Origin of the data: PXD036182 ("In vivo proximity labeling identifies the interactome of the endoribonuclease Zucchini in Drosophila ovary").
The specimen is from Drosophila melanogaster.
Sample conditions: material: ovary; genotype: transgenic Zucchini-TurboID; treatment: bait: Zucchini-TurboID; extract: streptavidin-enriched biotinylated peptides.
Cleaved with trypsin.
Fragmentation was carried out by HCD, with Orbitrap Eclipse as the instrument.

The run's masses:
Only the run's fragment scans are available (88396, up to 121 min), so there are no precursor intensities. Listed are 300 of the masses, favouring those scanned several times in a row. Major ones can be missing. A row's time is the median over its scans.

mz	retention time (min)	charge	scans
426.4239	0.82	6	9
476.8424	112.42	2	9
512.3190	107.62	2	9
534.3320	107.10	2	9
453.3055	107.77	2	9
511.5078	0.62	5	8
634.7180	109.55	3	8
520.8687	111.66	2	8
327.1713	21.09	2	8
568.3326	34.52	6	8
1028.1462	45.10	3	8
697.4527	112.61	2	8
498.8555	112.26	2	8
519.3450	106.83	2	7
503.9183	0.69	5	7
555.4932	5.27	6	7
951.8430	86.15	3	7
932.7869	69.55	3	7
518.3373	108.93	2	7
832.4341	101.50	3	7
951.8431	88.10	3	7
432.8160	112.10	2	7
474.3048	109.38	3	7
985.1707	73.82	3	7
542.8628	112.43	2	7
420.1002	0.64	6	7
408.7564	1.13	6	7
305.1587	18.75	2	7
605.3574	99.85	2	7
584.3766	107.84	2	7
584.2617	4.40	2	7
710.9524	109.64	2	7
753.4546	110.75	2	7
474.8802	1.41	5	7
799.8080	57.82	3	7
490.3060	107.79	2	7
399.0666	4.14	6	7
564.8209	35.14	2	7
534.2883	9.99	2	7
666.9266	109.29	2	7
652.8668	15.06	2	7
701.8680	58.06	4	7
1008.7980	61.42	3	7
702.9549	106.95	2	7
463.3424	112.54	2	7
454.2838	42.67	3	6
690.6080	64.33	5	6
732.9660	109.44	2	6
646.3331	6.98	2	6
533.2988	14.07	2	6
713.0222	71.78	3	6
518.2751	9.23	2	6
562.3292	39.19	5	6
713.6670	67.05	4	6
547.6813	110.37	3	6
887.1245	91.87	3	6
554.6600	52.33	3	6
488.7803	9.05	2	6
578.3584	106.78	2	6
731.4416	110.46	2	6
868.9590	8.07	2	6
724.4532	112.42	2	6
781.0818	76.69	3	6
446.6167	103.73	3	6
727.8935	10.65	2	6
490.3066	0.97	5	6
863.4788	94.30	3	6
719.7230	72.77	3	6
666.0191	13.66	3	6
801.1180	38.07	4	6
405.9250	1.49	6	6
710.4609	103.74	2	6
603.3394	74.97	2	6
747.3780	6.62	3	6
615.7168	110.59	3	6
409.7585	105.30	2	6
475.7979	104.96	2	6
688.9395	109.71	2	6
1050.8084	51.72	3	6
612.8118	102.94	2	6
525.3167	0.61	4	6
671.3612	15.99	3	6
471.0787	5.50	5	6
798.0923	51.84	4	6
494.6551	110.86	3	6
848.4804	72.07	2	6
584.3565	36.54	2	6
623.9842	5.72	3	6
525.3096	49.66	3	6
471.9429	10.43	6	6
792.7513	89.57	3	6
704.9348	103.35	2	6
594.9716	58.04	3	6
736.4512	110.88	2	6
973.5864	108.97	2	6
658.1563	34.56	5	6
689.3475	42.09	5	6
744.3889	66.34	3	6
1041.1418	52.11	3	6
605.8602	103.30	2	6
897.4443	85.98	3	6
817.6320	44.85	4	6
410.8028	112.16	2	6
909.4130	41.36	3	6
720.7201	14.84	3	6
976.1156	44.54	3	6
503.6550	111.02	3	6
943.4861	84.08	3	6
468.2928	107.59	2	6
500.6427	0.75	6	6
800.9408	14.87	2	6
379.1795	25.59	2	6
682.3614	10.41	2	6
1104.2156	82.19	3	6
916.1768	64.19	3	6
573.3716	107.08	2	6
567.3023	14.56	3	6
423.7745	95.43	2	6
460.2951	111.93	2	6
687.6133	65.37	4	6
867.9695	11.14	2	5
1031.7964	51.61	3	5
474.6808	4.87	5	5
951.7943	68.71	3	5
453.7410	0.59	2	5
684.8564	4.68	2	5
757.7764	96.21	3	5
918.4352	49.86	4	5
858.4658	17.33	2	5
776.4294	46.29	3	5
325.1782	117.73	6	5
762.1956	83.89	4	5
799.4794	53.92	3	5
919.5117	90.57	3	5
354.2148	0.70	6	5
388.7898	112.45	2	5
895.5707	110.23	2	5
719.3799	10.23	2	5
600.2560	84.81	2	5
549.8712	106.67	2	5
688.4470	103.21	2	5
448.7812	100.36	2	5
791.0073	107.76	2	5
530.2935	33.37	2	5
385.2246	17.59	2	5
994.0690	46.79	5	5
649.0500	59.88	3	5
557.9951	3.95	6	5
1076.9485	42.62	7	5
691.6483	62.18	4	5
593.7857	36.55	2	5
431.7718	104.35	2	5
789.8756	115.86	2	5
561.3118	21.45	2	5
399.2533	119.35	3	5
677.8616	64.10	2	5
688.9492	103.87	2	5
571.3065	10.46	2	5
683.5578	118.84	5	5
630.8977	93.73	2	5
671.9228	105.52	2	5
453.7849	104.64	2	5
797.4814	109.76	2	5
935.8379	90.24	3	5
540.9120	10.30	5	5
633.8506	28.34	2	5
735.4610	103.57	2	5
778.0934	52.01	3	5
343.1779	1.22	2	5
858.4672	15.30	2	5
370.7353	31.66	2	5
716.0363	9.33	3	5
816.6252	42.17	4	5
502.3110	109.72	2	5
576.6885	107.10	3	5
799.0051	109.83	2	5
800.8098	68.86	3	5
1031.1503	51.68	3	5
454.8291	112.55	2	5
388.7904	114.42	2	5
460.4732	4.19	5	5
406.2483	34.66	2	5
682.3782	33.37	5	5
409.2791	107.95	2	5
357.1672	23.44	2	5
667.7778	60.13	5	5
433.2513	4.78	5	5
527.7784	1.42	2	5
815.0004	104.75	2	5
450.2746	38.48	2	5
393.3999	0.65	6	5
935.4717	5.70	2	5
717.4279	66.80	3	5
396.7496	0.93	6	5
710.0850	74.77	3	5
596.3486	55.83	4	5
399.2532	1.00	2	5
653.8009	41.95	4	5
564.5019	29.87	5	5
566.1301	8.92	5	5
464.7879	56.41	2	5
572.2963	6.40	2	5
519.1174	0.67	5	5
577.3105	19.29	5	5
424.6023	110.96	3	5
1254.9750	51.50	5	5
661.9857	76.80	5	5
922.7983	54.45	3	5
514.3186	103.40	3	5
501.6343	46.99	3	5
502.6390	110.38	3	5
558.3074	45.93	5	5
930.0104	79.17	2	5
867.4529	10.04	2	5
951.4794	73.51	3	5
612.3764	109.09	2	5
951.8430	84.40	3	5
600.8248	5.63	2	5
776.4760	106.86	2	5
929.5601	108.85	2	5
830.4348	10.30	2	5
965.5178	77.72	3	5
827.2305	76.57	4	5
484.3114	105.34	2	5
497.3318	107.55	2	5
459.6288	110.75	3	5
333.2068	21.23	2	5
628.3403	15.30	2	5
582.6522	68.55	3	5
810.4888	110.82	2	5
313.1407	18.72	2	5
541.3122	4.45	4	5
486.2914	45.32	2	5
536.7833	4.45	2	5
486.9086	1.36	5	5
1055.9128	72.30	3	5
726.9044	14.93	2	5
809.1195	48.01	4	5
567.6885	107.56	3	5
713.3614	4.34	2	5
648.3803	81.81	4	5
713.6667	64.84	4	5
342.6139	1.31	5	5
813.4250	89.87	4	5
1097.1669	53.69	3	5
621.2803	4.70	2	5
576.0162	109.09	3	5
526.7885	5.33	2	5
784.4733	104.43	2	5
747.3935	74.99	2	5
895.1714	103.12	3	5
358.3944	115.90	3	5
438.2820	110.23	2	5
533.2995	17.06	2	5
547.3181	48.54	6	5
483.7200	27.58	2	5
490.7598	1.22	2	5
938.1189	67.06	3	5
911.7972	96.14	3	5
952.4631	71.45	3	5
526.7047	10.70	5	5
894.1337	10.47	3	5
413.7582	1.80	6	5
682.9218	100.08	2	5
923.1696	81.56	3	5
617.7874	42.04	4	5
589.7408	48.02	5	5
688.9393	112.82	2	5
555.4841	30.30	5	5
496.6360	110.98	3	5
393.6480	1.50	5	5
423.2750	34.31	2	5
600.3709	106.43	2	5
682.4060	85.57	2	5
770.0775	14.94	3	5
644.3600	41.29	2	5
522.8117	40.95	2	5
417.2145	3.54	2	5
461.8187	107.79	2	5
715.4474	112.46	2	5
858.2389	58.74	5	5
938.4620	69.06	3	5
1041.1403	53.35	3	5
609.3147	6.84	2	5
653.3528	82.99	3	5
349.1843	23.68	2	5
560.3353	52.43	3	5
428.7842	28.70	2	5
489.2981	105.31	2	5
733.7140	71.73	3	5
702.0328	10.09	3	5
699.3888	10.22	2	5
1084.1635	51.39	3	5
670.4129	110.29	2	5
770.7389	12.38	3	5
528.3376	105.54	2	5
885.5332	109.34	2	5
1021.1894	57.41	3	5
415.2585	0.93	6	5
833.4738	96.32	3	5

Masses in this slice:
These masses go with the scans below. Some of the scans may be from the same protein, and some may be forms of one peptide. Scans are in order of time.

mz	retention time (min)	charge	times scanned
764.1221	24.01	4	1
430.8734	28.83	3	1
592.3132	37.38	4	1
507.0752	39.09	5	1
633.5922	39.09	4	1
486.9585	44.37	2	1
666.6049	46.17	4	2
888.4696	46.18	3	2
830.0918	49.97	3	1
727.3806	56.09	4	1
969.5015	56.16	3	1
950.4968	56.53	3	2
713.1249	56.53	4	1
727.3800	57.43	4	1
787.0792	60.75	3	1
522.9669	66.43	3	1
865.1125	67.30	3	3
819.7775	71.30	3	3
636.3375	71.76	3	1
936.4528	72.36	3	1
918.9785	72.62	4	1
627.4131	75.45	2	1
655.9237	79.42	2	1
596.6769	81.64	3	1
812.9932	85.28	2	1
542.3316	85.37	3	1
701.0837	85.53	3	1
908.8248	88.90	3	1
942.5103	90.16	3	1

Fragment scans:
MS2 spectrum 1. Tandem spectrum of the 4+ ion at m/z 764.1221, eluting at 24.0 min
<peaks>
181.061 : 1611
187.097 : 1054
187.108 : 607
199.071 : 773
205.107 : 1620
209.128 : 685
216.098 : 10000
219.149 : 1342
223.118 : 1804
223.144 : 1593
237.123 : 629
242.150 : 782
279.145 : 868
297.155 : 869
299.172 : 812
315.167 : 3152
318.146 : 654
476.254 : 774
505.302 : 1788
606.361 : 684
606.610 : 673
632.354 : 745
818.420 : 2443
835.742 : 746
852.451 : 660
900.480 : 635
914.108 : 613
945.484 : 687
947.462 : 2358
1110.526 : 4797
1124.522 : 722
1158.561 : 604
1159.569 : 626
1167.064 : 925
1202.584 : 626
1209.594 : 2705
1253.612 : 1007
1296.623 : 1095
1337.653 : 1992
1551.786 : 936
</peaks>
Candidates, best first:
  SQVFSTASDNQHTVTIQVYEGERPMTK (confidence 99%)
Fragment annotation: 199.071 is b2-NH3+, 216.098 is b2+, 242.150 is internal IQ, 297.155 is b3-H2O+, 315.167 is b3+, 476.254 is y4+, 632.354 is y5+, 818.420 is y7+, 835.742 is y22+++, 947.462 is y8+, 1110.526 is y9+, 1158.561 is y20-NH3++, 1167.064 is y20++, 1202.584 is y21++, 1209.594 is y10+, 1296.623 is y23++, 1337.653 is y11+, 1551.786 is y13+

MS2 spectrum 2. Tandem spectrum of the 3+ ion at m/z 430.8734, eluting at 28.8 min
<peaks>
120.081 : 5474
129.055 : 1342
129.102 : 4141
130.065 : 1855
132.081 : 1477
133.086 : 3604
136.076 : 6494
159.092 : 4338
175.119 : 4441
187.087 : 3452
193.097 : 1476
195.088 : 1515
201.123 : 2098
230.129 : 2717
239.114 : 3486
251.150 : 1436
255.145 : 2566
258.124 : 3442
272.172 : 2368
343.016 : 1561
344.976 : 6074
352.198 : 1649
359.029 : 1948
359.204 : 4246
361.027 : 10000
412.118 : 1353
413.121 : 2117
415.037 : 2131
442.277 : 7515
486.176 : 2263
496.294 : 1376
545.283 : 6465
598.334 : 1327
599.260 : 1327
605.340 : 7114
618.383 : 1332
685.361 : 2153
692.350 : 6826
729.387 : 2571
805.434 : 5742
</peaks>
Candidates, best first:
  SC[Carbamidomethyl]THLFWSPR (confidence 99%)
Fragment annotation: 120.081 is F immonium, 159.092 is W immonium, 175.119 is y1+, 255.145 is y2-NH3+, 272.172 is y2+, 352.198 is internal THL, 359.204 is y3+, 486.176 is b4+, 545.283 is y4+, 599.260 is b5+, 692.350 is y5+, 805.434 is y6+

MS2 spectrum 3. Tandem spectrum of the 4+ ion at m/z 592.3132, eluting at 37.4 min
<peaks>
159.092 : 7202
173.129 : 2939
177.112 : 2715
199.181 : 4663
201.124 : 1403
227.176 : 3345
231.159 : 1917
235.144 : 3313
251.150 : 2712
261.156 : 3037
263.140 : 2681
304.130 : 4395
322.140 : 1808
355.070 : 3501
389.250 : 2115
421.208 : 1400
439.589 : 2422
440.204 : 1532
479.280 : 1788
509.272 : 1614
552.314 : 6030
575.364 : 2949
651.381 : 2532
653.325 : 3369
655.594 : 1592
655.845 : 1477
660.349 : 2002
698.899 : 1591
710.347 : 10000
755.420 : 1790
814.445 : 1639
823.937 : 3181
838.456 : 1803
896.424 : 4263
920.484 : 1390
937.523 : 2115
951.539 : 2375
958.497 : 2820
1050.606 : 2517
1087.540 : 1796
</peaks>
Candidates, best first:
  GTYVVTFHKPGVAIWGGSSFQK (confidence 90%)
Fragment annotation: 159.092 is W immonium, 304.130 is b3-H2O+, 322.140 is b3+, 421.208 is b4+, 440.204 is y8-NH3++, 509.272 is y4+, 653.325 is y6+, 710.347 is y7+, 896.424 is y8+, 920.484 is b18-H2O++

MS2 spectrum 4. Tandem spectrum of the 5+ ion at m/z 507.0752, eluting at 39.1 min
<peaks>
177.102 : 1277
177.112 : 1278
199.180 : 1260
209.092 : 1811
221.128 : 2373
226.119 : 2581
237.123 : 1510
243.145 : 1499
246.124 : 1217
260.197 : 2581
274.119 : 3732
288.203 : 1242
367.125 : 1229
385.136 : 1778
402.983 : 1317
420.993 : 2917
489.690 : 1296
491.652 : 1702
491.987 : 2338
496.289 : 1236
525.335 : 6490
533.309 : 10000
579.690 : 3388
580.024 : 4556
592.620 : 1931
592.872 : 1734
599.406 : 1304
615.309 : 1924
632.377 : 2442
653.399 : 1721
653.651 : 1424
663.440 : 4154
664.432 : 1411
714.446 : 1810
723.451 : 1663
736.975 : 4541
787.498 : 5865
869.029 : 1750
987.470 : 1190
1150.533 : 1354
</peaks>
Candidates, best first:
  EDTGFNMYTFQGRIIKRTILK (confidence 90%)
Fragment annotation: 260.197 is y2+, 385.136 is b4-H2O+, 491.652 is y12+++, 491.987 is y12+++ isotope, 525.335 is y13+++, 579.690 is y14+++, 580.024 is y14+++ isotope, 599.406 is y10++, 663.440 is y11++, 736.975 is y12++, 787.498 is y13++, 869.029 is y14++

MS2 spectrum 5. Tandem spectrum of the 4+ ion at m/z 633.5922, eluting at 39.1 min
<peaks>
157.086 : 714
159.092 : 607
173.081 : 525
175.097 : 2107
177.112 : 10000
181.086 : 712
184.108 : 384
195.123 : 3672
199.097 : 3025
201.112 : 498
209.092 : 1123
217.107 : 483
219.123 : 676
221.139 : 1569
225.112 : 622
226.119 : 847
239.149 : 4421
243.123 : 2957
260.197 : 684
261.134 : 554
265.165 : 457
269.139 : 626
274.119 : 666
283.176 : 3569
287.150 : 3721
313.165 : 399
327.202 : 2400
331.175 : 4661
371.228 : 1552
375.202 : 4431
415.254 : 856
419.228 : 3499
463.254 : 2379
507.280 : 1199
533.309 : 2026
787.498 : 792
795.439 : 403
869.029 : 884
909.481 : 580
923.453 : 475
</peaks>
Same neutral mass as scan 4, in a different charge state and at about the same time. The peaks in common include that scan's y2+, y13++ and y14++.
Candidates, best first:
  EDTGFNMYTFQGRIIKRTILK (confidence 60%)
Fragment annotation: 260.197 is y2+, 787.498 is y13++, 869.029 is y14++

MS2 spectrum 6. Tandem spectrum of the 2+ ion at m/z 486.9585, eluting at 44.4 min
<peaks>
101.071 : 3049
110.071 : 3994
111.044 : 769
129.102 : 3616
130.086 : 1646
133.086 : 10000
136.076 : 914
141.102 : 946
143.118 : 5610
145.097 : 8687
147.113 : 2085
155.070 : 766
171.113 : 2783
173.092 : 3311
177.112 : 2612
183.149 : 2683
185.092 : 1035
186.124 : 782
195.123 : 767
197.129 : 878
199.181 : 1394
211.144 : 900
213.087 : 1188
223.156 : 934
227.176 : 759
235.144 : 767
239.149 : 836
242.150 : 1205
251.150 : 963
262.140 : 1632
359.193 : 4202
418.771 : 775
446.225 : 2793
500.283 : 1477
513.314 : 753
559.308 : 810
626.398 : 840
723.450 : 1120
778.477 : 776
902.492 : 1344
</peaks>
Candidates, best first: none found

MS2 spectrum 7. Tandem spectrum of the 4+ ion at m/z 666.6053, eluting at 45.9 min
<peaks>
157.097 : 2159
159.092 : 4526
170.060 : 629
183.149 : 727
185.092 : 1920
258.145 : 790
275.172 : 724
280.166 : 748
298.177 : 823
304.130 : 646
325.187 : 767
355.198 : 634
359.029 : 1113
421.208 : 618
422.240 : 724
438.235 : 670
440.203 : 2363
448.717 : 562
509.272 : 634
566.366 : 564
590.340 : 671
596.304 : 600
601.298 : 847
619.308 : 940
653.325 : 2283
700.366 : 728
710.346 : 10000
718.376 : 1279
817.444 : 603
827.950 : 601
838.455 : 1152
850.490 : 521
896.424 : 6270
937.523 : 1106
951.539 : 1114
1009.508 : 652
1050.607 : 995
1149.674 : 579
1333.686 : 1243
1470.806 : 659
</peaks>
Against scan 3, this peptide measures about 297.17 Da heavier. The peaks in common include that scan's y4+, y6+, y7+ and y8+. Moved by the same mass: that scan's b3+ to 619.308 (b6+ here), b4+ to 718.376 (b7+ here).
Candidates, best first:
  SPLGTYVVTFHKPGVAIWGGSSFQK (confidence 99%)
Fragment annotation: 157.097 is a2+, 159.092 is W immonium, 185.092 is b2+, 258.145 is y2-NH3+, 275.172 is y2+, 280.166 is b3-H2O+, 298.177 is b3+, 325.187 is internal PGVA, 355.198 is b4+, 421.208 is internal GTYV, 422.240 is y3+, 438.235 is b5-H2O+, 440.203 is y8-NH3++, 448.717 is y8++, 509.272 is y4+, 596.304 is y5+, 601.298 is b6-H2O+, 619.308 is b6+, 653.325 is y6+, 700.366 is b7-H2O+, 710.346 is y7+, 718.376 is b7+, 817.444 is b8+, 827.950 is b16++, 896.424 is y8+, 1009.508 is y9+, 1333.686 is y13+

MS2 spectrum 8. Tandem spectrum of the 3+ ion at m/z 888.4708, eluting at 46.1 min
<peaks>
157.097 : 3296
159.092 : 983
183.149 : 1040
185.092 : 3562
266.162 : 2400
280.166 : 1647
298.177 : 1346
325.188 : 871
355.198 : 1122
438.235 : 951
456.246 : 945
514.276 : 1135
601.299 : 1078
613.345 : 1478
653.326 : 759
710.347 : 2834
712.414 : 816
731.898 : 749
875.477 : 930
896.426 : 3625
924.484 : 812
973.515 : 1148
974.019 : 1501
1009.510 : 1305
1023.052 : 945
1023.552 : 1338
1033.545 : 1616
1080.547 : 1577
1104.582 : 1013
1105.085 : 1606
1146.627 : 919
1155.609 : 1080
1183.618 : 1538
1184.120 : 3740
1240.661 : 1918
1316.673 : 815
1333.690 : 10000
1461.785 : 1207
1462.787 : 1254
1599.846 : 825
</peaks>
The same neutral mass as scan 7, at another charge and at about the same time. Shared peaks include scan 7's b2+, b3+, b4+, y6+, y7+, y8+, y9+ and y13+.
Candidates, best first:
  SPLGTYVVTFHKPGVAIWGGSSFQK (confidence 99%)
Fragment annotation: 157.097 is a2+, 159.092 is W immonium, 185.092 is b2+, 266.162 is internal HK, 280.166 is b3-H2O+, 298.177 is b3+, 325.188 is internal PGVA, 355.198 is b4+, 438.235 is b5-H2O+, 456.246 is b5+, 514.276 is internal TFHK, 601.299 is b6-H2O+, 653.326 is y6+, 710.347 is y7+, 896.426 is y8+, 973.515 is y18++, 974.019 is y18++ isotope, 1009.510 is y9+, 1023.052 is y19++, 1023.552 is y19++ isotope, 1080.547 is y10+, 1104.582 is y20++, 1105.085 is y20++ isotope, 1183.618 is y22++, 1184.120 is y22++ isotope, 1316.673 is y13-NH3+, 1333.690 is y13+, 1461.785 is y14+, 1462.787 is y14+ isotope

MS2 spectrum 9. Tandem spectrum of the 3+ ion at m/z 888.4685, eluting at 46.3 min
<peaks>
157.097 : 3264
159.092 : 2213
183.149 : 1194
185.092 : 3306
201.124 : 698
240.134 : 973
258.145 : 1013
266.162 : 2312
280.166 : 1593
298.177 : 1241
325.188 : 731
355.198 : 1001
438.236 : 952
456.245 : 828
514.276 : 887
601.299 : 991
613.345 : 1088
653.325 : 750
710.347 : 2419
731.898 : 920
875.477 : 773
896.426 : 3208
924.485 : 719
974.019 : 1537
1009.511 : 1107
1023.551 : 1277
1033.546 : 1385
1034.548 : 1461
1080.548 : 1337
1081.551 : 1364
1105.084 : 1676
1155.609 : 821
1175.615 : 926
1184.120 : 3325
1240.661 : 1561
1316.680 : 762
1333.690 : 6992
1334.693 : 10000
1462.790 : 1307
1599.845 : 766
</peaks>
The same precursor as scan 8 and at about the same time. Recurring here: scan 8's b4+, b5+, y6+, y7+, y8+, y9+, y10+ and y13+.
Candidates, best first:
  SPLGTYVVTFHKPGVAIWGGSSFQK (confidence 90%)
Fragment annotation: 157.097 is a2+, 159.092 is W immonium, 185.092 is b2+, 201.124 is internal VT, 258.145 is y2-NH3+, 266.162 is internal HK, 280.166 is b3-H2O+, 298.177 is b3+, 325.188 is internal PGVA, 355.198 is b4+, 438.236 is b5-H2O+, 456.245 is b5+, 514.276 is internal TFHK, 601.299 is b6-H2O+, 653.325 is y6+, 710.347 is y7+, 896.426 is y8+, 1009.511 is y9+, 1034.548 is b20++, 1080.548 is y10+, 1081.551 is y10+ isotope, 1333.690 is y13+, 1334.693 is y13+ isotope

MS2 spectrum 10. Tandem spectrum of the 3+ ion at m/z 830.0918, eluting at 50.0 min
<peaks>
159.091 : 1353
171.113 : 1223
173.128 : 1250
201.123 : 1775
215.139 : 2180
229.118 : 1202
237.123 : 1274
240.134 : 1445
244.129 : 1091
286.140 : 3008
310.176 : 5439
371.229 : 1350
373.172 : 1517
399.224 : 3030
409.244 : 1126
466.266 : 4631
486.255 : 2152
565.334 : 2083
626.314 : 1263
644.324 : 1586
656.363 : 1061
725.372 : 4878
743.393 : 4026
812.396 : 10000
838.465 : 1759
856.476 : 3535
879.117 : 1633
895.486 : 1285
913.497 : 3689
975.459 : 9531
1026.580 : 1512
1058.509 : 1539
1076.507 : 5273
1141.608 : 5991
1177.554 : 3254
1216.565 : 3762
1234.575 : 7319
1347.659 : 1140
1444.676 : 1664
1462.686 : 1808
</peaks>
Candidates, best first:
  DKELGTVIGIDLGTTYSC[Carbamidomethyl]VGVYK (confidence 99%)
Fragment annotation: 171.113 is internal LG, 173.128 is internal TV-CO, 201.123 is internal TV, 229.118 is internal ID, 244.129 is b2+, 286.140 is internal GID, 310.176 is y2+, 371.229 is internal KEL, 373.172 is b3+, 399.224 is internal IGID, 409.244 is y3+, 466.266 is y4+, 486.255 is b4+, 565.334 is y5+, 626.314 is b6-H2O+, 644.324 is b6+, 656.363 is b13++, 743.393 is b7+, 812.396 is y7+, 838.465 is b8-H2O+, 856.476 is b8+, 895.486 is b9-H2O+, 913.497 is b9+, 975.459 is y8+, 1026.580 is b10+, 1076.507 is y9+, 1141.608 is b11+, 1177.554 is y10+, 1216.565 is y11-H2O+, 1234.575 is y11+, 1347.659 is y12+, 1444.676 is y13-H2O+, 1462.686 is y13+

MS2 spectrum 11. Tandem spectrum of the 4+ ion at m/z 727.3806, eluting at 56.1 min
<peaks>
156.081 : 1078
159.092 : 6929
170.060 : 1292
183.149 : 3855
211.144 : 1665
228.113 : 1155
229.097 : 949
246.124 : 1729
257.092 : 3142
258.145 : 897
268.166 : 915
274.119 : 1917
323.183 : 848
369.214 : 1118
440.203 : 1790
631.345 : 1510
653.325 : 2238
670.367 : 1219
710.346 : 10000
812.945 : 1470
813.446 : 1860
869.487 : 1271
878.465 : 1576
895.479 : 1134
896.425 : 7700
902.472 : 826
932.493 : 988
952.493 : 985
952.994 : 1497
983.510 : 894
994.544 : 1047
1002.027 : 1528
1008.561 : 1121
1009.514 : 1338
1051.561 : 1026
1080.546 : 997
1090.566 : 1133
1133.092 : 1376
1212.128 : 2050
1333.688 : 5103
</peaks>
Candidates, best first:
  WSPLGTYVVTFH[Carbamidomethyl]KPGVAIWGGSSFQK (confidence 20%)
  WSPLGTYVVTFHK[Carbamidomethyl]PGVAIWGGSSFQK (confidence 15%)
Too few site-determining ions to place the modification firmly.
Fragment annotation for the leading candidate: 159.092 is W immonium, 183.149 is internal PL-CO, 211.144 is internal PL, 246.124 is a2+, 258.145 is y2-NH3+, 268.166 is internal PLG, 274.119 is b2+, 323.183 is internal H[Carbamidomethyl]K, 369.214 is internal PLGT, 440.203 is y8-NH3++, 631.345 is internal PLGTYV, 653.325 is y6+, 710.346 is y7+, 878.465 is y24+++, 896.425 is y8+, 952.493 is y17++, 952.994 is y17++ isotope, 1002.027 is y18++, 1009.514 is y9+, 1051.561 is y19++, 1080.546 is y10+, 1090.566 is b19-NH3++, 1133.092 is y20++, 1212.128 is y22++, 1333.688 is y13+

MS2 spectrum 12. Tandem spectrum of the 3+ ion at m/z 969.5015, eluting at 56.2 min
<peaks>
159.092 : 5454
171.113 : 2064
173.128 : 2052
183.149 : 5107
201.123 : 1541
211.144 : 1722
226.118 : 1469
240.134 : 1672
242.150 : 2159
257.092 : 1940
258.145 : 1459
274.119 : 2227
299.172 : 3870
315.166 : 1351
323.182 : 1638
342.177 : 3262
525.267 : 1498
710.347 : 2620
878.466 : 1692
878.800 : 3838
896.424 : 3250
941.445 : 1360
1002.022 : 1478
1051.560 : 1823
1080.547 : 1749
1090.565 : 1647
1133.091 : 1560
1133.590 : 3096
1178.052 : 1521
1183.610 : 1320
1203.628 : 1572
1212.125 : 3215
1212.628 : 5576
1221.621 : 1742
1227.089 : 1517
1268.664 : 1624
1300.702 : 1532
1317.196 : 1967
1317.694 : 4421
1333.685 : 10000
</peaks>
Candidates, best first:
  WSPLGTYVVTFH[Carbamidomethyl]KPGVAIWGGSSFQK (confidence 20%)
  WSPLGTYVVTFHK[Carbamidomethyl]PGVAIWGGSSFQK (confidence 15%)
Too few site-determining ions to place the modification firmly.
Fragment annotation for the leading candidate: 159.092 is W immonium, 171.113 is internal LG, 173.128 is internal VT-CO, 183.149 is internal PL-CO, 201.123 is internal VT, 211.144 is internal PL, 258.145 is y2-NH3+, 274.119 is b2+, 323.182 is internal H[Carbamidomethyl]K, 710.347 is y7+, 878.466 is y24+++, 878.800 is y24+++ isotope, 896.424 is y8+, 1002.022 is y18++, 1051.560 is y19++, 1080.547 is y10+, 1090.565 is b19-NH3++, 1133.091 is y20++, 1133.590 is y20++ isotope, 1183.610 is y21++, 1203.628 is y22-NH3++, 1212.125 is y22++, 1212.628 is y22++ isotope, 1268.664 is y23++, 1317.196 is y24++, 1317.694 is y24++ isotope, 1333.685 is y13+

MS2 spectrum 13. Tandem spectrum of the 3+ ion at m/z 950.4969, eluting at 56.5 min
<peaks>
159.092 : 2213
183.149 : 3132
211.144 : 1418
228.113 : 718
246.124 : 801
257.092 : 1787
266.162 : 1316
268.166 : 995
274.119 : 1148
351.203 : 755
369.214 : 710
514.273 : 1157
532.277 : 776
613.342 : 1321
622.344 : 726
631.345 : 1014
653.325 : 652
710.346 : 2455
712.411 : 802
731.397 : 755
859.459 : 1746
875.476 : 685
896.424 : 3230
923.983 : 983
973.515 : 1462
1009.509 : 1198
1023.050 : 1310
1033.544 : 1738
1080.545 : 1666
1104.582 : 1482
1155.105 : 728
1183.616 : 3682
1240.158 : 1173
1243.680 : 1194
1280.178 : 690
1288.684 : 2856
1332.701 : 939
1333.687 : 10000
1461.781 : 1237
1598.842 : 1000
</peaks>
Against scan 7, the neutral mass is about 186.08 Da heavier. The peaks in common include scan 7's y6+, y7+, y8+, y9+ and y13+.
Candidates, best first:
  WSPLGTYVVTFHKPGVAIWGGSSFQK (confidence 99%)
Fragment annotation: 159.092 is W immonium, 183.149 is internal PL-CO, 211.144 is internal PL, 246.124 is a2+, 266.162 is internal HK, 268.166 is internal PLG, 274.119 is b2+, 369.214 is internal PLGT, 514.273 is internal TFHK, 532.277 is internal PLGTY, 631.345 is internal PLGTYV, 653.325 is y6+, 710.346 is y7+, 731.397 is y14++, 859.459 is y24+++, 896.424 is y8+, 923.983 is y17++, 973.515 is y18++, 1009.509 is y9+, 1023.050 is y19++, 1080.545 is y10+, 1155.105 is y21++, 1183.616 is y22++, 1240.158 is y23++, 1280.178 is y24-NH3++, 1288.684 is y24++, 1333.687 is y13+, 1461.781 is y14+, 1598.842 is y15+

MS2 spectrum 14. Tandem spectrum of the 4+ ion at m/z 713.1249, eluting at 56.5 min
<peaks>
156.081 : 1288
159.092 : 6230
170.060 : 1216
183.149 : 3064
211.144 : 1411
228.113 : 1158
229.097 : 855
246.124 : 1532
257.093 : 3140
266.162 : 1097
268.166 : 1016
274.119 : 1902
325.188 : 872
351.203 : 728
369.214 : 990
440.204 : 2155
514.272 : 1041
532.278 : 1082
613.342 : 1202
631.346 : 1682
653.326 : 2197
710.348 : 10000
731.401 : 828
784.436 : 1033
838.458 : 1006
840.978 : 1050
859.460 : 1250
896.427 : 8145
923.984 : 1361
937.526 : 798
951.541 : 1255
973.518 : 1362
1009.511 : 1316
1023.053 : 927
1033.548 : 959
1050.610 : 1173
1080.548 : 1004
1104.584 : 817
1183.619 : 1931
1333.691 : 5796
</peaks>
The same neutral mass as scan 13, in a different charge state and at about the same time. Recurring here: scan 13's y10+, y13+, y14++, y17++, y18++, y19++, y22++ and y24+++.
Candidates, best first:
  WSPLGTYVVTFHKPGVAIWGGSSFQK (confidence 99%)
Fragment annotation: 159.092 is W immonium, 183.149 is internal PL-CO, 211.144 is internal PL, 246.124 is a2+, 266.162 is internal HK, 268.166 is internal PLG, 274.119 is b2+, 325.188 is internal PGVA, 369.214 is internal PLGT, 440.204 is y8-NH3++, 532.278 is internal PLGTY, 631.346 is internal PLGTYV, 653.326 is y6+, 710.348 is y7+, 731.401 is y14++, 859.460 is y24+++, 896.427 is y8+, 923.984 is y17++, 973.518 is y18++, 1009.511 is y9+, 1023.053 is y19++, 1080.548 is y10+, 1183.619 is y22++, 1333.691 is y13+

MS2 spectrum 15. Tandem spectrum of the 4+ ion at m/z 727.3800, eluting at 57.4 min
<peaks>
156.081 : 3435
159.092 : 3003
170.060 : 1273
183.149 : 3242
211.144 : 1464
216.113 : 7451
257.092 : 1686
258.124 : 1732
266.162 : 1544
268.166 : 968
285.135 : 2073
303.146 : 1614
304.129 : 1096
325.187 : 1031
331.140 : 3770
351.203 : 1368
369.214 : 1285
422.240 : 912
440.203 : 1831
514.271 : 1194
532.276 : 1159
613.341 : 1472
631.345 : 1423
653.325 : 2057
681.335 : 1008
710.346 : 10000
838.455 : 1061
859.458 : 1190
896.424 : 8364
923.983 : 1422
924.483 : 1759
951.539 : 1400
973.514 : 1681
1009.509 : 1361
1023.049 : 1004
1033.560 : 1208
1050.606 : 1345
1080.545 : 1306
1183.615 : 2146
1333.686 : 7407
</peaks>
Candidates, best first:
  [Carbamidomethyl]-WSPLGTYVVTFHKPGVAIWGGSSFQK (confidence 35%)
Fragment annotation: 159.092 is W immonium, 183.149 is internal PL-CO, 211.144 is internal PL, 216.113 is a1+, 266.162 is internal HK, 268.166 is internal PLG, 285.135 is internal FH, 303.146 is a2+, 325.187 is internal PGVA, 331.140 is b2+, 369.214 is internal PLGT, 422.240 is y3+, 440.203 is y8-NH3++, 532.276 is internal PLGTY, 631.345 is internal PLGTYV, 653.325 is y6+, 681.335 is b6-H2O+, 710.346 is y7+, 859.458 is y24+++, 896.424 is y8+, 923.983 is y17++, 924.483 is y17++ isotope, 973.514 is y18++, 1009.509 is y9+, 1023.049 is y19++, 1080.545 is y10+, 1183.615 is y22++, 1333.686 is y13+

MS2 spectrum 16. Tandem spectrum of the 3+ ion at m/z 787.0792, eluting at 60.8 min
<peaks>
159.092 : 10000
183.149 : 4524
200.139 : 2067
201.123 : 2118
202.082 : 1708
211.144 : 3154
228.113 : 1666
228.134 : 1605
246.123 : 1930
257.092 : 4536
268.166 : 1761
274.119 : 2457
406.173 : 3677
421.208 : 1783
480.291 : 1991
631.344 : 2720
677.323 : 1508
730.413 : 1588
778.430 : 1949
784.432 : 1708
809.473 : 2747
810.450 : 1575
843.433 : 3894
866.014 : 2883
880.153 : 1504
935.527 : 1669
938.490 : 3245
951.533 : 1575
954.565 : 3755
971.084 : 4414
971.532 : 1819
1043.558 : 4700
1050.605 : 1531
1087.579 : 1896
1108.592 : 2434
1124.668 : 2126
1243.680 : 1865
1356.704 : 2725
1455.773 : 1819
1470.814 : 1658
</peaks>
Against scan 13, this peptide measures about 490.25 Da lighter. Shared peaks include scan 13's b2+. Moved by the same mass, divided by the ion's charge: that scan's y8+ to 406.173 (y4+ here), y13+ to 843.433 (y9+ here), y14+ to 971.532 (y10+ here), y15+ to 1108.592 (y11+ here), y22++ to 938.490 (y18++ here).
Candidates, best first:
  WSPLGTYVVTFHKPGVAIWGGS (confidence 90%)
Fragment annotation: 159.092 is W immonium, 202.082 is y3-H2O+, 228.134 is internal GVA, 246.123 is a2+, 268.166 is internal PLG, 274.119 is b2+, 406.173 is y4+, 421.208 is internal GTYV, 631.344 is internal PLGTYV, 843.433 is y9+, 938.490 is y18++, 971.532 is y10+, 1043.558 is y20++, 1108.592 is y11+, 1356.704 is y13+, 1455.773 is y14+

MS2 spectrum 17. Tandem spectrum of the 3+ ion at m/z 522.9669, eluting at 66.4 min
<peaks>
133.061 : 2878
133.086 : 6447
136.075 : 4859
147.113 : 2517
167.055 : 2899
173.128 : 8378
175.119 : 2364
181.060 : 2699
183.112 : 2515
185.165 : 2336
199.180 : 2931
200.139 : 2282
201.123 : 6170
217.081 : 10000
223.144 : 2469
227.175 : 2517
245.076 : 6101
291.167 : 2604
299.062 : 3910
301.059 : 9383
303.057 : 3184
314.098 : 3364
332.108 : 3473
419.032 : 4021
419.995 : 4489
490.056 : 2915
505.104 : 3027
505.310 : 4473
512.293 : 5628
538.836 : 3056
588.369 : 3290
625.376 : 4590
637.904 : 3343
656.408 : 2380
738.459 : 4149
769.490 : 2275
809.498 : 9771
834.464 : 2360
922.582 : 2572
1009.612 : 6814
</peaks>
Candidates, best first:
  DESLISIALLHISR (confidence 99%)
Fragment annotation: 175.119 is y1+, 217.081 is a2+, 245.076 is b2+, 314.098 is b3-H2O+, 332.108 is b3+, 505.310 is y9++, 512.293 is y4+, 625.376 is y5+, 738.459 is y6+, 809.498 is y7+, 922.582 is y8+, 1009.612 is y9+

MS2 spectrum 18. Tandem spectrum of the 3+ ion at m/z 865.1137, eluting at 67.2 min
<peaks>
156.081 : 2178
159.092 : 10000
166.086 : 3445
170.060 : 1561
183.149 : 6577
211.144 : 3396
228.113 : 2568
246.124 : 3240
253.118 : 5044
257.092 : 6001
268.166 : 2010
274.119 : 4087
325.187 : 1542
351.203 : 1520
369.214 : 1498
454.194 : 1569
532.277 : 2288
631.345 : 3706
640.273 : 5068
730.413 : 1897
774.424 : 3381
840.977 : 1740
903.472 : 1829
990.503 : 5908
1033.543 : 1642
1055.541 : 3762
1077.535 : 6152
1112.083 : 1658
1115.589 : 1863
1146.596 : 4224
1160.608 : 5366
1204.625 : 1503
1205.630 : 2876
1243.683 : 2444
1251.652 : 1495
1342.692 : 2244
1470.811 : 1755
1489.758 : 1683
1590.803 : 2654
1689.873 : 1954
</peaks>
Against scan 16, this peptide measures about 234.10 Da heavier. Recurring here: scan 16's b2+. Moved by the same mass: that scan's y4+ to 640.273 (y6+ here), y9+ to 1077.535 (y11+ here), y10+ to 1205.630 (y12+ here), y11+ to 1342.692 (y13+ here), y13+ to 1590.803 (y15+ here).
Candidates, best first:
  WSPLGTYVVTFHKPGVAIWGGSSF (confidence 99%)
Fragment annotation: 159.092 is W immonium, 166.086 is y1+, 183.149 is internal PL-CO, 211.144 is internal PL, 246.124 is a2+, 253.118 is y2+, 268.166 is internal PLG, 274.119 is b2+, 325.187 is internal PGVA, 369.214 is internal PLGT, 454.194 is y5+, 532.277 is internal PLGTY, 631.345 is internal PLGTYV, 640.273 is y6+, 1055.541 is y20++, 1077.535 is y11+, 1112.083 is y21++, 1160.608 is y22++, 1205.630 is y12+, 1342.692 is y13+, 1489.758 is y14+, 1590.803 is y15+, 1689.873 is y16+

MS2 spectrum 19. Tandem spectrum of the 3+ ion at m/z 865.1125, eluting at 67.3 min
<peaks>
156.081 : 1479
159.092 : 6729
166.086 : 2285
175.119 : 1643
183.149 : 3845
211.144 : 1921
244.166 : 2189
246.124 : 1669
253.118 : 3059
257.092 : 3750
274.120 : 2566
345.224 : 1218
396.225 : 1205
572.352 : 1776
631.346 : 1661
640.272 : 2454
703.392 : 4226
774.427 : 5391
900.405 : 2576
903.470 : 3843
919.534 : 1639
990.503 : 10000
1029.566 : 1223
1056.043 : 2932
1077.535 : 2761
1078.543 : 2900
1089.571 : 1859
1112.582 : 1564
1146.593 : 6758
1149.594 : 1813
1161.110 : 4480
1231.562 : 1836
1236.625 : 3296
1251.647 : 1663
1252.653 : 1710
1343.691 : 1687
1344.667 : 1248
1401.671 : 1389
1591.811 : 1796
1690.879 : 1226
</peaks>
Same precursor as scan 18 and at about the same time. Shared peaks include scan 18's b2+, y1+, y2+, y6+ and y11+.
Candidates, best first:
  WSPLGTYVVTFHKPGVAIWGGSSF (confidence 90%)
Fragment annotation: 159.092 is W immonium, 166.086 is y1+, 246.124 is a2+, 253.118 is y2+, 274.120 is b2+, 631.346 is internal PLGTYV, 640.272 is y6+, 1077.535 is y11+, 1078.543 is y11+ isotope, 1251.647 is b11+, 1252.653 is b11+ isotope

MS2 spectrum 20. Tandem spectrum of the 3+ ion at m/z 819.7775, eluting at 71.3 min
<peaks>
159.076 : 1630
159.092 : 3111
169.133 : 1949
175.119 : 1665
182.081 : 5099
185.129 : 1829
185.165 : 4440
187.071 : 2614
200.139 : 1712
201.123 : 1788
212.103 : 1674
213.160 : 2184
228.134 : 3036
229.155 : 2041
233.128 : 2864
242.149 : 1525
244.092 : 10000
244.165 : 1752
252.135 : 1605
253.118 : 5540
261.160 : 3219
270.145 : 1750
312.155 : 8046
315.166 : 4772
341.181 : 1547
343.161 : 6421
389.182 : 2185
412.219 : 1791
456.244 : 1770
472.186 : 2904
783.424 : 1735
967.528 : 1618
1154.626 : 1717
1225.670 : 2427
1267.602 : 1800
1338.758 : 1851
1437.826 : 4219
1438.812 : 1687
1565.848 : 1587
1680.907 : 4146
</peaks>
Candidates, best first:
  DAGVIAGLQVMRIINEPTAAAIAY (confidence 90%)
Fragment annotation: 159.076 is a2+, 182.081 is y1+, 187.071 is b2+, 228.134 is internal AGV, 242.149 is internal IAG, 244.092 is b3+, 252.135 is internal PTA-H2O, 253.118 is y2+, 270.145 is internal PTA, 315.166 is a4+, 341.181 is internal PTAA, 343.161 is b4+, 412.219 is internal PTAAA, 456.244 is b5+, 1437.826 is b14+, 1680.907 is b16+

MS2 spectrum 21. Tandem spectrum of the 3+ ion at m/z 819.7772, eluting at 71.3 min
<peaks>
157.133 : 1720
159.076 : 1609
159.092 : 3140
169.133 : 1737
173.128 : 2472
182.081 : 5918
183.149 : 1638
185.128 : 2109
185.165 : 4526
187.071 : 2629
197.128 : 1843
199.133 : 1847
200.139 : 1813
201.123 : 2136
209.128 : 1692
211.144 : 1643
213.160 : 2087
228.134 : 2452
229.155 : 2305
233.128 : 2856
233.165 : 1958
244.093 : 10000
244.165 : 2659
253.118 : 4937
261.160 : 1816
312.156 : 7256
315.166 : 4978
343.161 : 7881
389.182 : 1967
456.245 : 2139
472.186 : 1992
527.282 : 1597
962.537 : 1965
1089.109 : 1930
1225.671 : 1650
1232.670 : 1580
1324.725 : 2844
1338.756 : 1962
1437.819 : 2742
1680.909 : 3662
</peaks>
Same precursor as scan 20 and at about the same time. Shared peaks include scan 20's b2+, b3+, b4+, b5+, b14+, b16+, y1+ and y2+.
Candidates, best first:
  DAGVIAGLQVMRIINEPTAAAIAY (confidence 90%)
Fragment annotation: 159.076 is a2+, 182.081 is y1+, 187.071 is b2+, 228.134 is internal AGV, 244.093 is b3+, 253.118 is y2+, 315.166 is a4+, 343.161 is b4+, 456.245 is b5+, 527.282 is b6+, 1437.819 is b14+, 1680.909 is b16+

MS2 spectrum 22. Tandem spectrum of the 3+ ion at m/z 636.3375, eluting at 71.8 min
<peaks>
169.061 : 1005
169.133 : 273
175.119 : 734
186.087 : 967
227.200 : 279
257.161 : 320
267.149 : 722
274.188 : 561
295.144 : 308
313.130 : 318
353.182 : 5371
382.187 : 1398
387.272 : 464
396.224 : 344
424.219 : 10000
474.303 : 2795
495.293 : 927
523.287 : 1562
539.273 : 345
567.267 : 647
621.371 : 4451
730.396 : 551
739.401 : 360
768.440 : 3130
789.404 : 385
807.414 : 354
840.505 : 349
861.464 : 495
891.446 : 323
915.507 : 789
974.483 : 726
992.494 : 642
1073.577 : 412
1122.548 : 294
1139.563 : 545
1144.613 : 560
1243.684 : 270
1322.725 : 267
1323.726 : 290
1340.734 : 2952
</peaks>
Candidates, best first:
  ANPFHPVAGTFFFSLVR (confidence 99%)
Fragment annotation: 169.061 is b2-NH3+, 175.119 is y1+, 186.087 is b2+, 257.161 is y2-NH3+, 267.149 is internal FF-CO, 274.188 is y2+, 295.144 is internal FF, 382.187 is internal PFH, 387.272 is y3+, 474.303 is y4+, 539.273 is a5+, 567.267 is b5+, 621.371 is y5+, 730.396 is y13-H2O++, 739.401 is y13++, 768.440 is y6+, 861.464 is y15++, 891.446 is b9+, 915.507 is y7+, 974.483 is b10-H2O+, 992.494 is b10+, 1073.577 is y9+, 1139.563 is b11+, 1144.613 is y10+, 1243.684 is y11+, 1322.725 is y12-H2O+, 1323.726 is y12-H2O+ isotope, 1340.734 is y12+

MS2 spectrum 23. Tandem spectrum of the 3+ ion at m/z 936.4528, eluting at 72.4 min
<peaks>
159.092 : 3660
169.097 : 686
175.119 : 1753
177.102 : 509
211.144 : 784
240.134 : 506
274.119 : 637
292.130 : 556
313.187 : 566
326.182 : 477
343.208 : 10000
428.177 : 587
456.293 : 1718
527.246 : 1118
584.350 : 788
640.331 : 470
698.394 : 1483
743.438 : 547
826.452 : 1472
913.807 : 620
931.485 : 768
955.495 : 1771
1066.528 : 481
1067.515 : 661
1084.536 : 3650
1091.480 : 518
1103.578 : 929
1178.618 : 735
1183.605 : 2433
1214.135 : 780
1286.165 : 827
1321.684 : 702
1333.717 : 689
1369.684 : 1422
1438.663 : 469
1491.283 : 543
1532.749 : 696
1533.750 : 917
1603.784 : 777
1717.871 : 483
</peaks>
Candidates, best first:
  GFSWSPTDNVIAYWVEEQNQIPAR (confidence 99%)
Fragment annotation: 159.092 is W immonium, 169.097 is internal PA, 175.119 is y1+, 177.102 is a2+, 211.144 is internal IP, 274.119 is b3-H2O+, 292.130 is b3+, 326.182 is y3-NH3+, 343.208 is y3+, 428.177 is internal PTDN, 456.293 is y4+, 527.246 is internal PTDNV, 584.350 is y5+, 640.331 is internal PTDNVI, 698.394 is y6+, 826.452 is y7+, 955.495 is y8+, 1066.528 is y9-H2O+, 1067.515 is y9-NH3+, 1084.536 is y9+, 1091.480 is b10+, 1183.605 is y10+, 1369.684 is y11+, 1438.663 is b13+, 1532.749 is y12+, 1533.750 is y12+ isotope, 1603.784 is y13+

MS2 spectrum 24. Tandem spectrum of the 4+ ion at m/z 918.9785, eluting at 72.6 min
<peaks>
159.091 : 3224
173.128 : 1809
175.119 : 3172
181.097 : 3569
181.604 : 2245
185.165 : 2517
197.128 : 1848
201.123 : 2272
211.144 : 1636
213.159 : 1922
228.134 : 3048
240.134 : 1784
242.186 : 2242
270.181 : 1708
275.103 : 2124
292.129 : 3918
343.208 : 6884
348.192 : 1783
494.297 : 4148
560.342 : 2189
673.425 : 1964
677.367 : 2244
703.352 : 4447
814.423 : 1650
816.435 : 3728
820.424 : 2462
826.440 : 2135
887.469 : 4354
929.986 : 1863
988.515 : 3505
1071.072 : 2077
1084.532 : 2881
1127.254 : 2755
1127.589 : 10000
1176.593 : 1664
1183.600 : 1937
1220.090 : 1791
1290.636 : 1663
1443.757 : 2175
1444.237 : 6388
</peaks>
Against scan 23, the neutral mass is about 865.55 Da heavier. Recurring here: that scan's y1+, y3+, y9+ and y10+.
Candidates, best first:
  SIKIPGIRGFSWSPTDN[Deamidated]VIAYWVEEQNQIPAR (confidence 75%)
  SIKIPGIRGFSWSPTDNVIAYWVEEQNQIPAR selected as M+1 (confidence 10%)
Deamidation and a 13C precursor both add about 1 Da.
Fragment annotation for the leading candidate: 159.091 is W immonium, 173.128 is a2+, 175.119 is y1+, 201.123 is b2+, 270.181 is b5++, 292.129 is internal GFS, 343.208 is y3+, 348.192 is internal IAY, 1071.072 is b20++, 1084.532 is y9+, 1183.600 is y10+

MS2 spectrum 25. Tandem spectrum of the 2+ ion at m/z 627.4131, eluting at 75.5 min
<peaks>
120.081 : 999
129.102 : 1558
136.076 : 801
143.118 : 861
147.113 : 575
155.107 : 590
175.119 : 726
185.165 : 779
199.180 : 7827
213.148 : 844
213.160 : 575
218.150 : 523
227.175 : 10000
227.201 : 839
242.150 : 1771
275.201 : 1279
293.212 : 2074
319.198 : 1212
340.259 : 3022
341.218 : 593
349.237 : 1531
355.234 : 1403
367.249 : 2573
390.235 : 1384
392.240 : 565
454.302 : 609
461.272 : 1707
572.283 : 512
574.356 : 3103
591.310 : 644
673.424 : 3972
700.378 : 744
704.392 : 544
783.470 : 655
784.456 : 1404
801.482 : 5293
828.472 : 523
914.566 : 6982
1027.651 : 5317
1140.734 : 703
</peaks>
Candidates, best first:
  ILILQVLAATAK (confidence 99%)
Fragment annotation: 129.102 is y1-H2O+, 147.113 is y1+, 185.165 is internal VL-CO, 199.180 is a2+, 213.160 is internal VL, 218.150 is y2+, 227.175 is b2+, 242.150 is internal LQ, 319.198 is y3+, 340.259 is b3+, 341.218 is internal LQV, 355.234 is internal ILQ, 390.235 is y4+, 392.240 is y8-H2O++, 454.302 is internal ILQV, 461.272 is y5+, 574.356 is y6+, 673.424 is y7+, 783.470 is y8-H2O+, 784.456 is y8-NH3+, 801.482 is y8+, 914.566 is y9+, 1027.651 is y10+, 1140.734 is y11+

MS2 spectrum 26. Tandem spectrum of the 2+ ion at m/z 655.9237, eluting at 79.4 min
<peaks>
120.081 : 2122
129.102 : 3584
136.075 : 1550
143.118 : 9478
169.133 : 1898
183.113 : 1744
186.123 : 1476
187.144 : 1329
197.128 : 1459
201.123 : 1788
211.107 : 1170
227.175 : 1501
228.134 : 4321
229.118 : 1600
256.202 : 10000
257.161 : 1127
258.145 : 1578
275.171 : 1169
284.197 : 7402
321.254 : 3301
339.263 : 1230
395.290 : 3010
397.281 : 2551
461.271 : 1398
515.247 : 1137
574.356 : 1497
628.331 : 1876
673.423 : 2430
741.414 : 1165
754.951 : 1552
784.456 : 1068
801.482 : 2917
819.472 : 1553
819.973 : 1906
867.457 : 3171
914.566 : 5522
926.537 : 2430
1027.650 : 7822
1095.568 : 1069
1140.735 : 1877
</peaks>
Relative to scan 25, this peptide measures about 57.02 Da heavier. The peaks in common include scan 25's y5+, y6+, y7+, y8+, y9+, y10+ and y11+. Moved by the same mass: scan 25's b2+ to 284.197, b3+ to 397.281.
Candidates, best first:
  [Carbamidomethyl]-ILILQVLAATAK (confidence 80%)
Fragment annotation: 129.102 is y1-H2O+, 143.118 is a1+, 201.123 is y2-NH3+, 227.175 is internal LI, 228.134 is internal QV, 256.202 is a2+, 284.197 is b2+, 397.281 is b3+, 461.271 is y5+, 574.356 is y6+, 673.423 is y7+, 784.456 is y8-NH3+, 801.482 is y8+, 914.566 is y9+, 1027.650 is y10+, 1140.735 is y11+

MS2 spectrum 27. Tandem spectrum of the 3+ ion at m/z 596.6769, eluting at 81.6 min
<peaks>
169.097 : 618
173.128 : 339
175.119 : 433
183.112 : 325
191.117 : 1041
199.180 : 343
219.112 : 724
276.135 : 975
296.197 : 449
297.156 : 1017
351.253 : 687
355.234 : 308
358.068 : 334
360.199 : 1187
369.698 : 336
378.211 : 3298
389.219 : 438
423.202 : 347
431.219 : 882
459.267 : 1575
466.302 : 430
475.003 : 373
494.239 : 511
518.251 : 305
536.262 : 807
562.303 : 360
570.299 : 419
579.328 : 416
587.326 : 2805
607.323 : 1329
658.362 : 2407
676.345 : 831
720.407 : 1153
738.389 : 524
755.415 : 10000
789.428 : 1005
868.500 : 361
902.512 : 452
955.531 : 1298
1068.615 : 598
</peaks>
Candidates, best first:
  AFFQLLISLPAQVANR (confidence 99%)
Fragment annotation: 169.097 is internal PA, 175.119 is y1+, 191.117 is a2+, 219.112 is b2+, 276.135 is internal FQ, 297.156 is internal PAQ, 355.234 is internal QLL, 360.199 is y3+, 369.698 is y7-NH3++, 378.211 is y7++, 389.219 is internal FQL, 423.202 is internal FFQ, 459.267 is y4+, 494.239 is b4+, 570.299 is y5-NH3+, 579.328 is a5+, 587.326 is y5+, 607.323 is b5+, 658.362 is y6+, 720.407 is b6+, 738.389 is y7-NH3+, 755.415 is y7+, 868.500 is y8+, 902.512 is b8-H2O+, 955.531 is y9+, 1068.615 is y10+

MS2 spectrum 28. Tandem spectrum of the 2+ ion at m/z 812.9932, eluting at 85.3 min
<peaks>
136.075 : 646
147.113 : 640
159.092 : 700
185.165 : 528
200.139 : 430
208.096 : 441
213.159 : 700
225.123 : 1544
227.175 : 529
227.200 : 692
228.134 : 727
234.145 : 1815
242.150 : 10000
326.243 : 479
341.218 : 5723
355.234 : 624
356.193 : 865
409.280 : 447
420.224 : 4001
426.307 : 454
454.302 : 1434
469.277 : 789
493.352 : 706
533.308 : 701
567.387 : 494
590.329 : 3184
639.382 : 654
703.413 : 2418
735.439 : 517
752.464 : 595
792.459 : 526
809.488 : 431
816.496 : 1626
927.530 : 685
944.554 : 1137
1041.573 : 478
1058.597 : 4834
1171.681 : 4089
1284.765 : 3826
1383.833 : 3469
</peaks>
Candidates, best first:
  LQVLLNQLLGIWSK (confidence 99%)
Fragment annotation: 147.113 is y1+, 159.092 is W immonium, 185.165 is internal VL-CO, 200.139 is internal QV-CO, 213.159 is internal VL, 225.123 is b2-NH3+, 227.175 is internal LL, 228.134 is internal QV, 234.145 is y2+, 242.150 is b2+, 326.243 is internal VLL, 341.218 is b3+, 355.234 is internal QLL, 356.193 is internal LNQ, 420.224 is y3+, 426.307 is a4+, 454.302 is b4+, 469.277 is internal LLNQ, 533.308 is y4+, 567.387 is b5+, 590.329 is y5+, 703.413 is y6+, 792.459 is b7-NH3+, 809.488 is b7+, 816.496 is y7+, 927.530 is y8-NH3+, 944.554 is y8+, 1041.573 is y9-NH3+, 1058.597 is y9+, 1171.681 is y10+, 1284.765 is y11+, 1383.833 is y12+

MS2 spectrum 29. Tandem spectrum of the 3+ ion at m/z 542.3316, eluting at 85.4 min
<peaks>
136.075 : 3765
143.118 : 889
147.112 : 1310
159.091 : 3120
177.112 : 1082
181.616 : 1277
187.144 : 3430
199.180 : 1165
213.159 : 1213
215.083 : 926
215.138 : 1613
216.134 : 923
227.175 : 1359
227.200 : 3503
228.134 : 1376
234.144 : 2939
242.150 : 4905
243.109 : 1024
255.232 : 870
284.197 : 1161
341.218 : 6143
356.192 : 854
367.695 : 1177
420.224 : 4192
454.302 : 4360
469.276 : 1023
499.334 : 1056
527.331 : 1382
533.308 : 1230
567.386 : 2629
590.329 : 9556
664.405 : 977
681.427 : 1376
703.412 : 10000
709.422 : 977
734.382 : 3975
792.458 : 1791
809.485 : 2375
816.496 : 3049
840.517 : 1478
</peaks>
Same neutral mass as scan 28, at another charge and at about the same time. The peaks in common include that scan's b7+, y1+, y2+, y3+, y4+, y5+, y6+ and y7+.
Candidates, best first:
  LQVLLNQLLGIWSK (confidence 99%)
Fragment annotation: 147.112 is y1+, 159.091 is W immonium, 199.180 is internal LL-CO, 213.159 is internal VL, 216.134 is y2-H2O+, 227.175 is internal LL, 228.134 is internal QV, 234.144 is y2+, 242.150 is b2+, 243.109 is internal NQ, 284.197 is internal LLG, 341.218 is b3+, 356.192 is internal LNQ, 420.224 is y3+, 454.302 is b4+, 469.276 is internal LLNQ, 533.308 is y4+, 567.386 is b5+, 590.329 is y5+, 664.405 is b6-NH3+, 681.427 is b6+, 703.412 is y6+, 792.458 is b7-NH3+, 809.485 is b7+, 816.496 is y7+

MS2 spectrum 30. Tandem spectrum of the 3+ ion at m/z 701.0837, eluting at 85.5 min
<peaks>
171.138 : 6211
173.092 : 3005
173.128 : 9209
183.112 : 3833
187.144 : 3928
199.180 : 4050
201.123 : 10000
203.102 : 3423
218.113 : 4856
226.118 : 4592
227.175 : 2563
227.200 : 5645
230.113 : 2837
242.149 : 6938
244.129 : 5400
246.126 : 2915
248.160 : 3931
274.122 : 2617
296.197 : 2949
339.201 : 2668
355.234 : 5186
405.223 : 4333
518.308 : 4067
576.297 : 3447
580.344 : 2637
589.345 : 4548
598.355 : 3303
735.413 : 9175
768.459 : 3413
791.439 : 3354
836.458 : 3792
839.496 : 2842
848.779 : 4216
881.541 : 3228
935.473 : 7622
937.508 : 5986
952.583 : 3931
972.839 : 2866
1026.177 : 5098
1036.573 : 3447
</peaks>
Candidates, best first:
  AATLQLIGIALVTTPAHVLAQ (confidence 99%)
Fragment annotation: 218.113 is y2+, 226.118 is b3-H2O+, 242.149 is internal GIA, 244.129 is b3+, 339.201 is b4-H2O+, 355.234 is internal LQL, 405.223 is internal PAHV, 518.308 is internal PAHVL, 580.344 is b6-H2O+, 589.345 is internal PAHVLA, 598.355 is b6+, 735.413 is y7+, 768.459 is b8+, 836.458 is y8+, 881.541 is b9+, 937.508 is y9+, 952.583 is b10+, 1036.573 is y10+

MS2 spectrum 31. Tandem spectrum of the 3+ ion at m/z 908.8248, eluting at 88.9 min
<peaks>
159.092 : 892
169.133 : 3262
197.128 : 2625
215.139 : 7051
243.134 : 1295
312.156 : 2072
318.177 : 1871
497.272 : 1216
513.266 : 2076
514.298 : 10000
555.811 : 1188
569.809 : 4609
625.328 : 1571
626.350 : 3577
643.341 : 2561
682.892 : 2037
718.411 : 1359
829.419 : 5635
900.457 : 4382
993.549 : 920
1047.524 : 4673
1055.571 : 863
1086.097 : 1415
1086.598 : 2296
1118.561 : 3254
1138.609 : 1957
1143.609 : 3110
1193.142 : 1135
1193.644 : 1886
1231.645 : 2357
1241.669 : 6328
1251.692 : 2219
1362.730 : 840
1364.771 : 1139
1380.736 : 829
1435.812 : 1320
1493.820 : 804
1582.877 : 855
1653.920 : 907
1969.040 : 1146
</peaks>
Candidates, best first:
  EIPVDSVEIRELILAFAWEPVGNK (confidence 98%)
Fragment annotation: 159.092 is W immonium, 169.133 is internal PV-CO, 197.128 is internal PV, 215.139 is a2+, 243.134 is b2+, 312.156 is internal PVD, 318.177 is y3+, 497.272 is y5-NH3+, 514.298 is y5+, 569.809 is b10++, 625.328 is y6-H2O+, 643.341 is y6+, 829.419 is y7+, 900.457 is y8+, 1047.524 is y9+, 1086.097 is y19++, 1086.598 is y19++ isotope, 1118.561 is y10+, 1138.609 is b10+, 1143.609 is y20++, 1193.142 is y21++, 1193.644 is y21++ isotope, 1231.645 is y11+, 1241.669 is y22++, 1362.730 is b12-H2O+, 1380.736 is b12+, 1493.820 is b13+

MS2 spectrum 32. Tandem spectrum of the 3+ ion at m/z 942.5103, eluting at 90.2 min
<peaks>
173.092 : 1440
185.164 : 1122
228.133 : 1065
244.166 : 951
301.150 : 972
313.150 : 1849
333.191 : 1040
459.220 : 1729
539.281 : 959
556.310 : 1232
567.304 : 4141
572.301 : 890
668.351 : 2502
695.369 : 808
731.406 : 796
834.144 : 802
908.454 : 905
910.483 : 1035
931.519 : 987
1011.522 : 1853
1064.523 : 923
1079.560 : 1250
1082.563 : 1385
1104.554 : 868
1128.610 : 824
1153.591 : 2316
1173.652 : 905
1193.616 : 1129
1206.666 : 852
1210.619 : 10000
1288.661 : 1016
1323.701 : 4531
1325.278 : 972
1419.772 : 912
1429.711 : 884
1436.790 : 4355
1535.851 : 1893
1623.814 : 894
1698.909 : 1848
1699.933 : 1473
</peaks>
Candidates, best first:
  TAQSALSAGLNLYVLIGAATLETPHWK (confidence 99%)
Fragment annotation: 173.092 is b2+, 228.133 is internal LN, 301.150 is b3+, 333.191 is y2+, 459.220 is b5+, 567.304 is y4+, 572.301 is b6+, 668.351 is y5+, 910.483 is y7+, 1011.522 is y8+, 1082.563 is y9+, 1153.591 is y10+, 1210.619 is y11+, 1323.701 is y12+, 1419.772 is y13-NH3+, 1436.790 is y13+, 1535.851 is y14+, 1698.909 is y15+

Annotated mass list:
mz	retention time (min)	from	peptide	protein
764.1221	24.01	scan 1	SQVFSTASDNQHTVTIQVYEGERPMTK	Hsc70-3
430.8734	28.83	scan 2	SC[Carbamidomethyl]THLFWSPR	eIF3b
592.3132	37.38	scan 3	GTYVVTFHKPGVAIWGGSSFQK	eIF3b
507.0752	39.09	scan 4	EDTGFNMYTFQGRIIKRTILK	eIF3b
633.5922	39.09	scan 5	EDTGFNMYTFQGRIIKRTILK (uncertain)	eIF3b, if the peptide is right
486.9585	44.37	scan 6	unlabelled	-
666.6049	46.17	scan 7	SPLGTYVVTFHKPGVAIWGGSSFQK	eIF3b
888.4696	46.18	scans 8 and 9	SPLGTYVVTFHKPGVAIWGGSSFQK	eIF3b
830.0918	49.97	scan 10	DKELGTVIGIDLGTTYSC[Carbamidomethyl]VGVYK	Hsc70-3
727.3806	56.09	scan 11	WSPLGTYVVTFH[Carbamidomethyl]KPGVAIWGGSSFQK (only a guess)	eIF3b, if the peptide is right
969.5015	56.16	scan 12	WSPLGTYVVTFH[Carbamidomethyl]KPGVAIWGGSSFQK (only a guess)	eIF3b, if the peptide is right
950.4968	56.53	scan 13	WSPLGTYVVTFHKPGVAIWGGSSFQK	eIF3b
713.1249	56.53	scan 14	WSPLGTYVVTFHKPGVAIWGGSSFQK	eIF3b
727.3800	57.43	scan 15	[Carbamidomethyl]-WSPLGTYVVTFHKPGVAIWGGSSFQK (only a guess)	eIF3b, if the peptide is right
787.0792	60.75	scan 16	WSPLGTYVVTFHKPGVAIWGGS	eIF3b
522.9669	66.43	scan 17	DESLISIALLHISR	lqfR
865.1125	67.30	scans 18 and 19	WSPLGTYVVTFHKPGVAIWGGSSF	eIF3b
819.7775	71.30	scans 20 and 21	DAGVIAGLQVMRIINEPTAAAIAY	Hsc70-3
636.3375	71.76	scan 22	ANPFHPVAGTFFFSLVR	lqfR
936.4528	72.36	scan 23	GFSWSPTDNVIAYWVEEQNQIPAR	eIF3b
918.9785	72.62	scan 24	SIKIPGIRGFSWSPTDN[Deamidated]VIAYWVEEQNQIPAR (uncertain)	eIF3b
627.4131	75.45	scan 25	ILILQVLAATAK	lqfR
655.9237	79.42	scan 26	[Carbamidomethyl]-ILILQVLAATAK (uncertain)	lqfR, if the peptide is right
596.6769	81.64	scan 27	AFFQLLISLPAQVANR	lqfR
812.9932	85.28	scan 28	LQVLLNQLLGIWSK	lqfR
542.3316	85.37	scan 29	LQVLLNQLLGIWSK	lqfR
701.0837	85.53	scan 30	AATLQLIGIALVTTPAHVLAQ	lqfR
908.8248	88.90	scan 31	EIPVDSVEIRELILAFAWEPVGNK	eIF3b
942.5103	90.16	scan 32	TAQSALSAGLNLYVLIGAATLETPHWK	lqfR

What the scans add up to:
- Scans 1, 10, 20 and 21: 3 peptides of Endoplasmic reticulum chaperone BiP (Hsc70-3, P29844). These scans cover residues 25-47, 186-209 and 448-474 of its 656 residues.
- Scans 2, 3, 4, 7, 8, 9, 13, 14, 16, 18, 19, 23, 24 and 31: 10 peptides of Eukaryotic translation initiation factor 3 subunit B (eIF3b, Q0E940). These scans cover residues 218-243, 333-364, 435-458, 492-501 and 558-578 of its 690 residues. Scans 5, 11, 12 and 15 may belong here too.
- Scans 17, 22, 25, 27, 28, 29, 30 and 32: 7 peptides of Liquid facets-Related, isoform D (lqfR, Q8IN05). These scans cover residues 649-662, 692-707, 803-829, 863-876, 1174-1185, 1257-1273 and 1341-1361 of its 1415 residues. Scan 26 may belong here too.